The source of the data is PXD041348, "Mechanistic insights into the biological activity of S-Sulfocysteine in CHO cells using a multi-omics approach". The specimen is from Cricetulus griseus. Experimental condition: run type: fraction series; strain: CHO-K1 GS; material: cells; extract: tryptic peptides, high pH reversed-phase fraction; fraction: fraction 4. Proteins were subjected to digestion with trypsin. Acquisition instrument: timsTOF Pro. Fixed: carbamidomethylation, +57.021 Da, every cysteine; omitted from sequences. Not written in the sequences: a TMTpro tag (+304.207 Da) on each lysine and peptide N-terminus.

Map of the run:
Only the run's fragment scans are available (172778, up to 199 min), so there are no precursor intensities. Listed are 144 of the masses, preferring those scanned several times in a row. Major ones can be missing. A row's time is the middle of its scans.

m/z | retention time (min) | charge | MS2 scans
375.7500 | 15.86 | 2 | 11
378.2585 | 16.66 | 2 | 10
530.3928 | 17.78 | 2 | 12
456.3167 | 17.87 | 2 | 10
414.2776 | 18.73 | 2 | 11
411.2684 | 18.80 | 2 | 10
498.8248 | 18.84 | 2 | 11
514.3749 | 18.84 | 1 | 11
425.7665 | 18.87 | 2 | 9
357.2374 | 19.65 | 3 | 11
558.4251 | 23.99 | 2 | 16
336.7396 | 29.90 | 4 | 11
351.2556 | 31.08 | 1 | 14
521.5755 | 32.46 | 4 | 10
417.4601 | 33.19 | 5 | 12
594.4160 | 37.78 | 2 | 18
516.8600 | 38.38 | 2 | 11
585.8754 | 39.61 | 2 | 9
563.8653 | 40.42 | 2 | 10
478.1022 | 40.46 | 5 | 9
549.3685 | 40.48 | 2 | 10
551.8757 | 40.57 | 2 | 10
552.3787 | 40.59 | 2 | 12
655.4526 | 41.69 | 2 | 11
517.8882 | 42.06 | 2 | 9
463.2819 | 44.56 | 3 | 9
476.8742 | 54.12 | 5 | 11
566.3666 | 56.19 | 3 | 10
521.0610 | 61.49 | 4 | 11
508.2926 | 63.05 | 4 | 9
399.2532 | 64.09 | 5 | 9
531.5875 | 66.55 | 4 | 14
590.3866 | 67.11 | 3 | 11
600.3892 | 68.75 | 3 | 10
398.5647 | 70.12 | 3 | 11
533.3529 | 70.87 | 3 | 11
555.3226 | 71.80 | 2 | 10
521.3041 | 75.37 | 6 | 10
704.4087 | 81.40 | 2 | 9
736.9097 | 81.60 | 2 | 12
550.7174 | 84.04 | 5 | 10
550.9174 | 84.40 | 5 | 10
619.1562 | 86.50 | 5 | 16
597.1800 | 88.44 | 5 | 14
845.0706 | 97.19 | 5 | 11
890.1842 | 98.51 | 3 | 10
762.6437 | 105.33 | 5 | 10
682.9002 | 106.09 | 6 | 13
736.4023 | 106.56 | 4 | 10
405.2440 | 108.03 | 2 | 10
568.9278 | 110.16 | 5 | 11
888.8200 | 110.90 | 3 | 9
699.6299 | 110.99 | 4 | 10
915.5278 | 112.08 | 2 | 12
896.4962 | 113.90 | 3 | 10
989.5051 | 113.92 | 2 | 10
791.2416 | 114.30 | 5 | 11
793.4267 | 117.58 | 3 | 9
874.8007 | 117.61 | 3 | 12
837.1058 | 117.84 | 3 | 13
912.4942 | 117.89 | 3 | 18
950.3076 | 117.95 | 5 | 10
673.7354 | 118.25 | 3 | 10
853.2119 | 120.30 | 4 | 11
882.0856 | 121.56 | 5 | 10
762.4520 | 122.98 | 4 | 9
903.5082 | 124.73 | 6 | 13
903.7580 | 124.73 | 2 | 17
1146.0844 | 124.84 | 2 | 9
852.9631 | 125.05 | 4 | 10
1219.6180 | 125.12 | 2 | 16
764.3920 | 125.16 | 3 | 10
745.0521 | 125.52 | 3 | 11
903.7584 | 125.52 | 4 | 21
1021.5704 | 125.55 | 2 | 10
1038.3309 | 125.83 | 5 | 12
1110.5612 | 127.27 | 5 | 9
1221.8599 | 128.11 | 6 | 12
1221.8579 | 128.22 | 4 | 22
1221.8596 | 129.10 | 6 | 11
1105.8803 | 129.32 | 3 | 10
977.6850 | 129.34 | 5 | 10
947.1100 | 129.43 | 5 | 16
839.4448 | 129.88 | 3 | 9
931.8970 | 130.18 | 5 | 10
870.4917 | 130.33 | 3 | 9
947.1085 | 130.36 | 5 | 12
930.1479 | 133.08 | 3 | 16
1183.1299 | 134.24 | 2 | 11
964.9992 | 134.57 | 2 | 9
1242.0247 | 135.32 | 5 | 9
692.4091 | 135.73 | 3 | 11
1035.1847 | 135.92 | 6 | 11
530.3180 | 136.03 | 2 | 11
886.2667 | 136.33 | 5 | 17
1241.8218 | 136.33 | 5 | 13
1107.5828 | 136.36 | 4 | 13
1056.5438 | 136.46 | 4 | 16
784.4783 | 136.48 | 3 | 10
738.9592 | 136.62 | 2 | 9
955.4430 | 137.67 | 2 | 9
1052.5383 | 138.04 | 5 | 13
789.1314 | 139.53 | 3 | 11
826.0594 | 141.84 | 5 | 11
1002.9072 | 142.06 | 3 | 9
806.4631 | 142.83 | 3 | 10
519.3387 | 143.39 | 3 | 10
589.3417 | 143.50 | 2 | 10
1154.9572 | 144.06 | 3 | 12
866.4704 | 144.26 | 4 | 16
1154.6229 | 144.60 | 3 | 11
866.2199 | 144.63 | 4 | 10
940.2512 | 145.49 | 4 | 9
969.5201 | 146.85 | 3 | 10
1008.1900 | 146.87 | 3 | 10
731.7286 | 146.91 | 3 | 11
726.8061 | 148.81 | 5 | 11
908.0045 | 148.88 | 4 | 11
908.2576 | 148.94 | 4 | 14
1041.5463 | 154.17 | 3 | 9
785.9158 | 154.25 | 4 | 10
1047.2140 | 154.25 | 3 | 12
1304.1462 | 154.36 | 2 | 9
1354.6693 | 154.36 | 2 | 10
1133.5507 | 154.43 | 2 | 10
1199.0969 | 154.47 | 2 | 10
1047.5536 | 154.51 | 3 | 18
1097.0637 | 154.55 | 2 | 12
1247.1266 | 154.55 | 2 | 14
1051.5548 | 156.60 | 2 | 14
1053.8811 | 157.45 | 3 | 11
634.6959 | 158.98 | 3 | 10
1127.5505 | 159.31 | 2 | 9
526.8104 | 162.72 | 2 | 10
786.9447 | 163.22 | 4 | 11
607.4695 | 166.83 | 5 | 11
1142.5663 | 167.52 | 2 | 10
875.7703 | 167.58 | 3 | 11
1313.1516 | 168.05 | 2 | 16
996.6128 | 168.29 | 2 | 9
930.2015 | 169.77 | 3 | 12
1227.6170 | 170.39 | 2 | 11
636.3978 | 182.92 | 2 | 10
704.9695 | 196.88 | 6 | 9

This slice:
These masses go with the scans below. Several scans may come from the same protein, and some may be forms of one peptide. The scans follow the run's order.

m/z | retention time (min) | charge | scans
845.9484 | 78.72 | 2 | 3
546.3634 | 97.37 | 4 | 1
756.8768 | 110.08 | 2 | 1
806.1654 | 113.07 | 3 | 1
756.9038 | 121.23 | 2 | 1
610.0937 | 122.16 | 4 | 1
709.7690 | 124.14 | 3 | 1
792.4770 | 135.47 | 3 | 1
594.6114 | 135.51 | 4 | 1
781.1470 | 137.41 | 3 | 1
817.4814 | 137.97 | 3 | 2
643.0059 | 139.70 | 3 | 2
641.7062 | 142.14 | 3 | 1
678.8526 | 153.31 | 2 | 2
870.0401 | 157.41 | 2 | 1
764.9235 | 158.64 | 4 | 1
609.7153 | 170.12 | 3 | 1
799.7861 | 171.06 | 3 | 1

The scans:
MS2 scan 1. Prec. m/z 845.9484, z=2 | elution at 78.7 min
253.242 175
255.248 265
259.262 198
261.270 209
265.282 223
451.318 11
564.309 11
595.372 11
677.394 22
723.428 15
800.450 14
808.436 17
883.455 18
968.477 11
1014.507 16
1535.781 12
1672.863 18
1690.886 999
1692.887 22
Rank 1: CVIMCQGSK
How sure: 90%
Source protein: U5 small nuclear ribonucleoprotein 200 kDa helicase (Snrnp200, A0A8C2MZ99)
Peak identities:
ion	m/z
y1	451.318
b2	564.309
y3	595.372
b3	677.394
y4	723.428
b4	808.436
y5	883.455
b5	968.477
y6	1014.507
precursor	1690.886

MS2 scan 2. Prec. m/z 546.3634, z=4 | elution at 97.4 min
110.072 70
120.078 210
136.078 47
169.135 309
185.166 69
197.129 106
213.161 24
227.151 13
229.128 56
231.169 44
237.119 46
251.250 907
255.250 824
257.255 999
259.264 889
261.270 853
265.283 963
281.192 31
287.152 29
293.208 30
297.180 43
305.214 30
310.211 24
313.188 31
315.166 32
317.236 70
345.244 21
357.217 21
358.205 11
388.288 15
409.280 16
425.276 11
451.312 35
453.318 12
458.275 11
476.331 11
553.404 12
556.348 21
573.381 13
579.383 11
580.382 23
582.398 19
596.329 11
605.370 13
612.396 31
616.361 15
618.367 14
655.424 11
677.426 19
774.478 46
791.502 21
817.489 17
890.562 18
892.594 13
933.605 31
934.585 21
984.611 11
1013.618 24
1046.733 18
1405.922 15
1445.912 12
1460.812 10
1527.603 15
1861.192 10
Rank 1: KPVIVFVPSRK
How sure: 55%
Other contenders: other 45%
Source protein: U5 small nuclear ribonucleoprotein 200 kDa helicase (Snrnp200, A0A8C2MZ99), if the peptide is right
Peak identities:
ion	m/z
F immonium	120.078
whole tag	305.214
b2-NH3 2+	409.280
y1	451.312
y3-NH3	677.426
y4-NH3	774.478
y4	791.502
y5	890.562
b4	1046.733
y10	1445.912

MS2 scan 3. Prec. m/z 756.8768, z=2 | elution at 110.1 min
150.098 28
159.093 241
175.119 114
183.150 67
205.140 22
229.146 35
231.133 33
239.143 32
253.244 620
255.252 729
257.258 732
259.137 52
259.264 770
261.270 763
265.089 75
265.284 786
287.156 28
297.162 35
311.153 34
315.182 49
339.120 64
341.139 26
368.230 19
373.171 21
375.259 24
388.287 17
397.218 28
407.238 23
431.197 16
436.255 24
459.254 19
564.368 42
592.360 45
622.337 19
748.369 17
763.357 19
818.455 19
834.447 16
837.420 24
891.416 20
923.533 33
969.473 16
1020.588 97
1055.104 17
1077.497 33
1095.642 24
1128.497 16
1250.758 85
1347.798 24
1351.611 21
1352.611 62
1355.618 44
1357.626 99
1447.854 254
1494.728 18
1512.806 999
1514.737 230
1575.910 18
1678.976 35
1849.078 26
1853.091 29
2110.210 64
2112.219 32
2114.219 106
Rank 1: MWQSMCPLR
How sure: 90%
Source protein: U5 small nuclear ribonucleoprotein 200 kDa helicase (Snrnp200, A0A8C2MZ99)
Peak identities:
ion	m/z
W immonium	159.093
y1	175.119
y3-NH3	368.230
b1	436.255
b2	622.337
precursor-NH3 2+	748.369
y6	763.357
b4	837.420
y7	891.416
y8	1077.497
b6	1128.497

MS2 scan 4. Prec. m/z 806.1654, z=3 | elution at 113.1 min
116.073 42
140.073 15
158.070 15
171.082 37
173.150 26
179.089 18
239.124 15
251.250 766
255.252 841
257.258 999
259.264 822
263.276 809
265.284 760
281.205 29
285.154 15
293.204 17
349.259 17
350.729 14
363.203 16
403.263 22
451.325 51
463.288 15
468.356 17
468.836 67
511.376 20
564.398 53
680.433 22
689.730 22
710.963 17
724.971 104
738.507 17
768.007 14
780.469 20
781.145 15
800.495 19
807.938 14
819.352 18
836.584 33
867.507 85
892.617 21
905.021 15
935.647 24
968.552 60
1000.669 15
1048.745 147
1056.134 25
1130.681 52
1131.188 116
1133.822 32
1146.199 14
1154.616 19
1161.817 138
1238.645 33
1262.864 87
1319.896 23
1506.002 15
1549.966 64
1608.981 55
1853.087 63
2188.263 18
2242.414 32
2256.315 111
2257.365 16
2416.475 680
Rank 1: KVVLLTGETSTDLK
How sure: 90%
Source protein: U5 small nuclear ribonucleoprotein 200 kDa helicase (Snrnp200, A0A8C2MZ99)
Peak identities:
ion	m/z
y1	451.325
y2	564.398
b8 2+	724.971
y4	780.469
precursor-NH3 3+	800.495
b2	836.584
y5	867.507
b3	935.647
y6	968.552
b4	1048.745
a5	1133.822
y8	1154.616
b5	1161.817
y9-NH3	1238.645
b6	1262.864
b7	1319.896
b9	1549.966
b12	1853.087
precursor	2416.475

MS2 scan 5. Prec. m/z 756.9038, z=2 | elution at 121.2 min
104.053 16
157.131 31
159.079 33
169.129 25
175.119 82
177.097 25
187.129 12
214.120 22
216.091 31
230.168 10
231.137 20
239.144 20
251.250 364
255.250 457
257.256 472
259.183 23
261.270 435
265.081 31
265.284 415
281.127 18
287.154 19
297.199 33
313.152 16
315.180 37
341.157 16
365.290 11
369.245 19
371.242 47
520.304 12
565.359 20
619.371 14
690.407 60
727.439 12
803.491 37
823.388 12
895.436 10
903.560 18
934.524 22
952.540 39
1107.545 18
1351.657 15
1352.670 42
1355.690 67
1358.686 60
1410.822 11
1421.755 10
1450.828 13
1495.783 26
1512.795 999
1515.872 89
Rank 1: TNVALMCMLR
How sure: 90%
Source protein: U5 small nuclear ribonucleoprotein 200 kDa helicase (Snrnp200, A0A8C2MZ99)
Peak identities:
ion	m/z
M immonium	104.053
y1	175.119
b2	520.304
b3	619.371
b4	690.407
b5	803.491
y6	823.388
b6	934.524
y9	1107.545
precursor	1512.795

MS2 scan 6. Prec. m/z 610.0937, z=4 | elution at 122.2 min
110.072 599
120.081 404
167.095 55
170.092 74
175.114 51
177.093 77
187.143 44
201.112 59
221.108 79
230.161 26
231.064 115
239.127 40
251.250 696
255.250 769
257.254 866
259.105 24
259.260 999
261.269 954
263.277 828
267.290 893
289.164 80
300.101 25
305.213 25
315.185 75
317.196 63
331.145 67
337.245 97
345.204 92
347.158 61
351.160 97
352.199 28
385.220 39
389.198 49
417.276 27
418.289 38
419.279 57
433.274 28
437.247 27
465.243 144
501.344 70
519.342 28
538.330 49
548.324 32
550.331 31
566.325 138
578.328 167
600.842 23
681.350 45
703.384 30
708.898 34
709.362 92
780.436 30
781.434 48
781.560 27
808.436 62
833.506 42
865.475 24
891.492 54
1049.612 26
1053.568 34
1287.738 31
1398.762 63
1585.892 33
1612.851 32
Rank 1: CIMVTLQHTAEEIKR
How sure: 90%
Source protein: Exocyst complex component 2 (Exoc2, G3GWX0)
Peak identities:
ion	m/z
H immonium	110.072
whole tag	305.213
a1	437.247
b1	465.243
a2	550.331
b2	578.328
b3	709.362
a4	780.436
b4	808.436
b5-H2O	891.492
y6	1049.612
y8	1287.738
y9-NH3	1398.762

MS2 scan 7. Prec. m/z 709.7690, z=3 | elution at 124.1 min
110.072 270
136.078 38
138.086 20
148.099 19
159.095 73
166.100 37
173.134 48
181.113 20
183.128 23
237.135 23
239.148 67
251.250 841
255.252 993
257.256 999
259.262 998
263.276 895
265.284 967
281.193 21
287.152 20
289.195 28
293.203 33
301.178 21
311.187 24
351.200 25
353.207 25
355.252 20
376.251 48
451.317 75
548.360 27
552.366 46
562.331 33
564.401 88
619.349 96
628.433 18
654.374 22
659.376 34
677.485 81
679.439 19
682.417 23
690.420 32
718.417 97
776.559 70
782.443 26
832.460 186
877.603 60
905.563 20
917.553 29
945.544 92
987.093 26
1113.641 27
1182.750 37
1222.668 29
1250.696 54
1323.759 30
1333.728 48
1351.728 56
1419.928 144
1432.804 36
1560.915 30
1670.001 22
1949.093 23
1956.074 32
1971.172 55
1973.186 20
Rank 1: AWGVNLPAHTVIIK
How sure: 99%
Source protein: U5 small nuclear ribonucleoprotein 200 kDa helicase (Snrnp200, A0A8C2MZ99)
Peak identities:
ion	m/z
H immonium	110.072
b1	376.251
y1	451.317
b2	562.331
y2	564.401
b3	619.349
y3	677.485
a4	690.420
b4	718.417
y4	776.559
b12 2+	782.443
b5	832.460
y5	877.603
a6	917.553
b6	945.544
b8	1113.641
y8	1182.750
b9	1250.696
b10-H2O	1333.728
b10	1351.728
b11-H2O	1432.804

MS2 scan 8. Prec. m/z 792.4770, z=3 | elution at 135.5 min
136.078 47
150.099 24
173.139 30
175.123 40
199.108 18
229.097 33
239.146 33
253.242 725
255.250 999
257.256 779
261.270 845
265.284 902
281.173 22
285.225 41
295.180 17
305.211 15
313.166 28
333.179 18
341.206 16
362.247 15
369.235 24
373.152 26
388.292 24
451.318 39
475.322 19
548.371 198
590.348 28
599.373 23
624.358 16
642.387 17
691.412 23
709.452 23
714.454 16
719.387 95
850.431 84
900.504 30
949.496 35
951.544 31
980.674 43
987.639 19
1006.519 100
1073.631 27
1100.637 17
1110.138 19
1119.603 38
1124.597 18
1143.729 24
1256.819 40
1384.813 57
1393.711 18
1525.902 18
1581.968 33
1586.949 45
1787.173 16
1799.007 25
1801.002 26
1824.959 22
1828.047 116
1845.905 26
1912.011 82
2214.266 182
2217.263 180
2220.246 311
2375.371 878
Rank 1: GIDEMVGIIYKPK
How sure: 90%
Source protein: U5 small nuclear ribonucleoprotein 200 kDa helicase (Snrnp200, A0A8C2MZ99)
Peak identities:
ion	m/z
Y immonium	136.078
whole tag	305.211
y1	451.318
b2	475.322
y2	548.371
b3	590.348
b4	719.387
b5	850.431
b6	949.496
y3	980.674
b7	1006.519
b8	1119.603
y4	1143.729
y5	1256.819
b11	1828.047

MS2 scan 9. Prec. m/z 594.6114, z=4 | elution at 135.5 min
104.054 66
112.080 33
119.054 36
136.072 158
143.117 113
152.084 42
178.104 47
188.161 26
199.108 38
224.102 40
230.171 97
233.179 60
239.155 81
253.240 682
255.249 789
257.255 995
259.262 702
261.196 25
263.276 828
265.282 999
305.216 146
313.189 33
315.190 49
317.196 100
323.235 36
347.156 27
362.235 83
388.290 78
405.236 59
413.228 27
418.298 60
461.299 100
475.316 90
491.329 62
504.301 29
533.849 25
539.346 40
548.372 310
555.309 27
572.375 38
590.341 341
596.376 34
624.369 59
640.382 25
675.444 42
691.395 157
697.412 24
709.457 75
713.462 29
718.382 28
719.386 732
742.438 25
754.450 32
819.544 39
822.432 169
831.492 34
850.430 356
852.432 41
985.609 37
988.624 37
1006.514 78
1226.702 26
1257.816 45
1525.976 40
Same neutral mass as scan 8, in a different charge state and at about the same time. The peaks in common include that scan's b2, b3, b4, b5, b7 and y2.
Rank 1: GIDEMVGIIYKPK
How sure: 99%
Source protein: U5 small nuclear ribonucleoprotein 200 kDa helicase (Snrnp200, A0A8C2MZ99)
Peak identities:
ion	m/z
M immonium	104.054
b1	362.235
b2	475.316
y12 4+	504.301
y2	548.372
y4 2+	572.375
b3	590.341
a4	691.395
int(IYK)	709.457
b4	719.386
a5	822.432
b5	850.430
b7	1006.514
y8	1525.976

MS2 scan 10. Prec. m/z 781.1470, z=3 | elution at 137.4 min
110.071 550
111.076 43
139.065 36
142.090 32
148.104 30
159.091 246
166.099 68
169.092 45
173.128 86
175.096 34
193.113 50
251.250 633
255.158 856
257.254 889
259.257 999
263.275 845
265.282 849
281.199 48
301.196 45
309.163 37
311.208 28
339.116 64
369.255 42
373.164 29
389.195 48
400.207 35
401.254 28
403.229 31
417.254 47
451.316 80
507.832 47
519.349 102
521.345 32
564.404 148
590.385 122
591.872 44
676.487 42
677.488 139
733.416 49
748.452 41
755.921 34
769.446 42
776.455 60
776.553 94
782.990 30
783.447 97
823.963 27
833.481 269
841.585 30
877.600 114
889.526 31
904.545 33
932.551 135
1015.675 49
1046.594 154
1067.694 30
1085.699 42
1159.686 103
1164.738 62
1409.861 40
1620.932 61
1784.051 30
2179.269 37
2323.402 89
Against scan 7, this peptide measures about 214.13 Da heavier. Shared peaks include that scan's y1, y2, y3, y4 and y5. Moved by the same mass: that scan's b1 to 590.385 (b3 here), b2 to 776.455 (b4 here), b3 to 833.481 (b5 here), b4 to 932.551 (b6 here), b5 to 1046.594 (b7 here).
Rank 1: TLAWGVNLPAHTVIIK
How sure: 99%
Source protein: U5 small nuclear ribonucleoprotein 200 kDa helicase (Snrnp200, A0A8C2MZ99)
Peak identities:
ion	m/z
H immonium	110.071
H immonium isotope	111.076
W immonium	159.091
y1	451.316
y6 2+	507.832
b2	519.349
y2	564.404
b3	590.385
y8 2+	591.872
y3	677.488
b4	776.455
y4	776.553
b12 2+	783.447
b13-H2O 2+	823.963
b5	833.481
y5	877.600
b14 2+	889.526
b6	932.551
b7	1046.594
y7-H2O	1067.694
y7	1085.699
b8	1159.686
y8-H2O	1164.738
y10	1409.861

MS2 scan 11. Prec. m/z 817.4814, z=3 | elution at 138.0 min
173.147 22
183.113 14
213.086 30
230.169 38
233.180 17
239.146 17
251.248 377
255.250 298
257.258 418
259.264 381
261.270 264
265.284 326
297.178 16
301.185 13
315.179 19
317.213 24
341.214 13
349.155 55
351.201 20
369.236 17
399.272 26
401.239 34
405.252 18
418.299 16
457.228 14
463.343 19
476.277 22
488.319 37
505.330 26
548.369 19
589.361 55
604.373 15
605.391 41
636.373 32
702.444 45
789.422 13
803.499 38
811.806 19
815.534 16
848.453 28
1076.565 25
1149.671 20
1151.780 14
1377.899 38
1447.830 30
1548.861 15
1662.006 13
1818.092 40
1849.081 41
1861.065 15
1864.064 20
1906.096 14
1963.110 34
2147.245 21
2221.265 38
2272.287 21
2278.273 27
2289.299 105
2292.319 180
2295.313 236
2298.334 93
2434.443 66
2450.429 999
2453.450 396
Rank 1: GNIIISTPEKWDILSR
How sure: 90%
Source protein: U5 small nuclear ribonucleoprotein 200 kDa helicase (Snrnp200, A0A8C2MZ99)
Peak identities:
ion	m/z
b2	476.277
y4	488.319
b3	589.361
b4	702.444
y6	789.422
precursor-NH3 3+	811.806
b5	815.534
y9	1447.830
y10	1548.861
b10	1662.006
b12	1963.110
precursor	2450.429

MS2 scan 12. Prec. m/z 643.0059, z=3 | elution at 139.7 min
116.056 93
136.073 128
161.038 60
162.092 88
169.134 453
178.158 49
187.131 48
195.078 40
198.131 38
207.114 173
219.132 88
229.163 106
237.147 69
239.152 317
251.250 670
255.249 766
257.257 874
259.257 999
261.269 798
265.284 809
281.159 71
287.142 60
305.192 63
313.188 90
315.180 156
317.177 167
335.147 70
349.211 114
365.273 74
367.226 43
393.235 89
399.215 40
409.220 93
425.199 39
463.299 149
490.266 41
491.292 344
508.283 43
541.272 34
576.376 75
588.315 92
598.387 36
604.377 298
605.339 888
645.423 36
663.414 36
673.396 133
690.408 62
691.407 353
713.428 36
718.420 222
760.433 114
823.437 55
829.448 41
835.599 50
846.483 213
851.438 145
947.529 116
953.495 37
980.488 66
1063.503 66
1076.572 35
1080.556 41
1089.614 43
Rank 1: WLSCETQLPVSFR
How sure: 99%
Source protein: U5 small nuclear ribonucleoprotein 200 kDa helicase (Snrnp200, A0A8C2MZ99)
Peak identities:
ion	m/z
y3	409.220
a1	463.299
b1	491.292
y4	508.283
a2	576.376
y5-NH3	588.315
b2	604.377
y5	605.339
a3	663.414
b3-H2O	673.396
b3	691.407
y6	718.420
y7-NH3	829.448
y7	846.483
b4	851.438
y8	947.529
b5	980.488
y9	1076.572

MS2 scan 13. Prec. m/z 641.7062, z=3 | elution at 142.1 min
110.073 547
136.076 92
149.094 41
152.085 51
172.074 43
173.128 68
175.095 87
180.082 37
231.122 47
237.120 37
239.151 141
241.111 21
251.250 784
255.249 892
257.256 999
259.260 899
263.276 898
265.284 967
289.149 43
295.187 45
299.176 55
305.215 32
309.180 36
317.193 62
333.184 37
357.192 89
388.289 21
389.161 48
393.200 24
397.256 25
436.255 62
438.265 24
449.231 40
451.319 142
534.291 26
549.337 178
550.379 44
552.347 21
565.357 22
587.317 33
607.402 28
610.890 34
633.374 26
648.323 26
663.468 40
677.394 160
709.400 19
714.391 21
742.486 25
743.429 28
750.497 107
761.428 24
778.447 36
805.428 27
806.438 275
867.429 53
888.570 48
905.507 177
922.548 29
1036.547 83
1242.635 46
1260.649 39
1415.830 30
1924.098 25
Rank 1: MIQEVMHSLVK
How sure: 99%
Source protein: Exocyst complex component 2 (Exoc2, G3GWX0)
Peak identities:
ion	m/z
H immonium	110.073
whole tag	305.215
b1	436.255
y1	451.319
b2	549.337
y2	550.379
b7 2+	587.317
y3	663.468
b3	677.394
y4	750.497
a4	778.447
b4	806.438
b5	905.507
b6	1036.547
b8-H2O	1242.635
b8	1260.649

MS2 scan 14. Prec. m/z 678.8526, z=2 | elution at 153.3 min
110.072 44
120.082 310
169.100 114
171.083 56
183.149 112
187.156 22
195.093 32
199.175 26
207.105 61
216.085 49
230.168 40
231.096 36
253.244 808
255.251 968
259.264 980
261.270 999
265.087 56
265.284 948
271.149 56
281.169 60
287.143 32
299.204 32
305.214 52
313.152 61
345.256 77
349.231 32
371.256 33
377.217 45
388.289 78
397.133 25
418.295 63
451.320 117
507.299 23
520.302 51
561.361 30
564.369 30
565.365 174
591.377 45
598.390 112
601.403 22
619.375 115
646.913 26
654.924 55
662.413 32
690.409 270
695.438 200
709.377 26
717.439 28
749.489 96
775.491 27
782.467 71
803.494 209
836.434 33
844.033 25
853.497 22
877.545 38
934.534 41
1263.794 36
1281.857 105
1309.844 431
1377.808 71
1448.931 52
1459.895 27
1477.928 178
Relative to scan 5, this peptide measures about 156.10 Da lighter. Shared peaks include scan 5's b2, b3, b4, b5 and b6.
Rank 1: TNVALMCML
How sure: 60%
Other contenders: other 40%
Source protein: U5 small nuclear ribonucleoprotein 200 kDa helicase (Snrnp200, A0A8C2MZ99), if the peptide is right
Peak identities:
ion	m/z
whole tag	305.214
b2	520.302
a3	591.377
b3	619.375
a4	662.413
b4	690.409
b5	803.494
b6	934.534

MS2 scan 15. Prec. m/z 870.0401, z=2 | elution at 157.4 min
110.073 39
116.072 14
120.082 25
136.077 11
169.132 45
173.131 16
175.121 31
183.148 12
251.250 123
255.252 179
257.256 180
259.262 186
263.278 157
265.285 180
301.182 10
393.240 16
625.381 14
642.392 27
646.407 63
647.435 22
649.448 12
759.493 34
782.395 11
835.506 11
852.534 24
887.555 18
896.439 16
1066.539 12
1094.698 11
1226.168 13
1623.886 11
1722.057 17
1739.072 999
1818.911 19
Rank 1: LLDLQPLPVSALR
How sure: 85%
Other contenders: other 15%
Source protein: U5 small nuclear ribonucleoprotein 200 kDa helicase (Snrnp200, A0A8C2MZ99)
Peak identities:
ion	m/z
y1	175.121
y6	642.392
b3	646.407
b4	759.493
y8-NH3	835.506
y8	852.534
b5	887.555
precursor	1739.072

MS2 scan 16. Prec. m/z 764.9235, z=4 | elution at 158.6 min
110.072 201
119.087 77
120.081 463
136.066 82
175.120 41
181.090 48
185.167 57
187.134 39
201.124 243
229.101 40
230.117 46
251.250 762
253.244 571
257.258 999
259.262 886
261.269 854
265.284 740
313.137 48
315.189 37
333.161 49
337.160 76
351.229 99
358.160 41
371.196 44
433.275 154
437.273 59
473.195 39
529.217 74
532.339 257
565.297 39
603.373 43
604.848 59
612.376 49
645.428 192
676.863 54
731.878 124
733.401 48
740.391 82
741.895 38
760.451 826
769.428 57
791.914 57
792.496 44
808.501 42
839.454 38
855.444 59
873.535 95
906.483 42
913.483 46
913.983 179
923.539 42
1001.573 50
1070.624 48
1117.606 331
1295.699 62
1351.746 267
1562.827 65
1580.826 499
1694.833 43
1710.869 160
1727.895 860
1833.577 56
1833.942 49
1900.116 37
Rank 1: QVLDLEDLVFTQGSHFMANKR
How sure: 90%
Source protein: U5 small nuclear ribonucleoprotein 200 kDa helicase (Snrnp200, A0A8C2MZ99)
Peak identities:
ion	m/z
H immonium	110.072
F immonium	120.081
y1	175.120
int(DLE)	358.160
b1	433.275
b2	532.339
b3	645.428
y10-NH3 2+	731.878
y10 2+	740.391
b4	760.451
y4	792.496
y12-H2O 2+	855.444
b5	873.535
y13 2+	913.983
y5	923.539
y6	1070.624
b7	1117.606
y11-H2O	1562.827
y11	1580.826
y12-NH3	1710.869
y12	1727.895

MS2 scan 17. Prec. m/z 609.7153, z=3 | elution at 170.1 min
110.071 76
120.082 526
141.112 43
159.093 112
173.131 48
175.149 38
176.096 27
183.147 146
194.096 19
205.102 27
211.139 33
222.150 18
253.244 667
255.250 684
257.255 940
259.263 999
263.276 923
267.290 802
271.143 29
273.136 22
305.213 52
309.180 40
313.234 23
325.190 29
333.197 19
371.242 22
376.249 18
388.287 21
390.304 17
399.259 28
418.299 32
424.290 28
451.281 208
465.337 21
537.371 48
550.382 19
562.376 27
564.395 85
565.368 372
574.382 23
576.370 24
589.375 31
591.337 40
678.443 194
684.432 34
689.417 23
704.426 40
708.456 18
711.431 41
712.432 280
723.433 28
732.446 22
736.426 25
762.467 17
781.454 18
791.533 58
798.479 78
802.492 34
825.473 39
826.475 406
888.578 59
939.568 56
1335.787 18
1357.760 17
Rank 1: FLFNLPLNIK
How sure: 99%
Source protein: Exocyst complex component 2 (Exoc2, G3GWX0)
Peak identities:
ion	m/z
F immonium	120.082
whole tag	305.213
a1	424.290
a2	537.371
y2	564.395
b2	565.368
y3	678.443
a3	684.432
b3	712.432
y4	791.533
a4	798.479
b4	826.475
y5	888.578
b5	939.568

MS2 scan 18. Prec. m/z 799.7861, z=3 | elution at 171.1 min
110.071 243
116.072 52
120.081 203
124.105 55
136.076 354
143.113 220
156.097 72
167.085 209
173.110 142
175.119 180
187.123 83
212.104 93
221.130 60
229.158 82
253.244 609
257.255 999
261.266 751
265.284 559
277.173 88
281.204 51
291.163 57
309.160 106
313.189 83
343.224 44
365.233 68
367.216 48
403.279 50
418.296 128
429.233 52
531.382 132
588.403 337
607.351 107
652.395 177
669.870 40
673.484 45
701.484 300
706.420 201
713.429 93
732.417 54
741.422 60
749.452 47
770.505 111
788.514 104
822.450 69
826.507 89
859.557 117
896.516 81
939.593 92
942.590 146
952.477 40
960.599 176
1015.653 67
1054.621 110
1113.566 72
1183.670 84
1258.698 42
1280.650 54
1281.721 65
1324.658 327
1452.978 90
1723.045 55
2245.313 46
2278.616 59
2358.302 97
Rank 1: LIGLSATLPNYEDVATFLR
How sure: 99%
Source protein: U5 small nuclear ribonucleoprotein 200 kDa helicase (Snrnp200, A0A8C2MZ99)
Peak identities:
ion	m/z
F immonium	120.081
Y immonium	136.076
y1	175.119
b1	418.296
b2	531.382
b3	588.403
y5	607.351
b4	701.484
y6	706.420
b5-H2O	770.505
b5	788.514
b6	859.557
b7-H2O	942.590
b7	960.599
y9	1113.566
y11	1324.658

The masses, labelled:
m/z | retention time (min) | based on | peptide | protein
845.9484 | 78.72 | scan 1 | CVIMCQGSK | Snrnp200
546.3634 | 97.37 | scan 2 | KPVIVFVPSRK (uncertain) | Snrnp200, if the peptide is right
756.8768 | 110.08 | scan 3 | MWQSMCPLR | Snrnp200
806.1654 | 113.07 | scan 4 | KVVLLTGETSTDLK | Snrnp200
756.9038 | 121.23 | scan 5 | TNVALMCMLR | Snrnp200
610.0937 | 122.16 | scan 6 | CIMVTLQHTAEEIKR | Exoc2
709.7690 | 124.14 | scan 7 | AWGVNLPAHTVIIK | Snrnp200
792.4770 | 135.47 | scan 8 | GIDEMVGIIYKPK | Snrnp200
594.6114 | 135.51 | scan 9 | GIDEMVGIIYKPK | Snrnp200
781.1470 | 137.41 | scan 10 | TLAWGVNLPAHTVIIK | Snrnp200
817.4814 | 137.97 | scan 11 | GNIIISTPEKWDILSR | Snrnp200
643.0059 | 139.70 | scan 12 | WLSCETQLPVSFR | Snrnp200
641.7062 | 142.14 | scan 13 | MIQEVMHSLVK | Exoc2
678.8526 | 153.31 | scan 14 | TNVALMCML (uncertain) | Snrnp200, if the peptide is right
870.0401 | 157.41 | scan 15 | LLDLQPLPVSALR | Snrnp200
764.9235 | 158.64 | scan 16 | QVLDLEDLVFTQGSHFMANKR | Snrnp200
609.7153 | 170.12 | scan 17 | FLFNLPLNIK | Exoc2
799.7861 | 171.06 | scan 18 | LIGLSATLPNYEDVATFLR | Snrnp200

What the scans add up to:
- Scans 1, 3, 4, 5, 7, 8, 9, 10, 11, 12, 15, 16 and 18: 12 peptides of U5 small nuclear ribonucleoprotein 200 kDa helicase (Snrnp200, A0A8C2MZ99). These scans cover residues 93-105, 407-427, 510-519, 648-666, 814-829, 1122-1130, 1275-1287, 1301-1313, 1404-1417, 1422-1437 and 1702-1710 of its 2137 residues. Scans 2 and 14 may belong here too.
- Scans 6, 13 and 17: 3 peptides of Exocyst complex component 2 (Exoc2, G3GWX0). These scans cover residues 282-291, 505-515 and 586-600 of its 924 residues.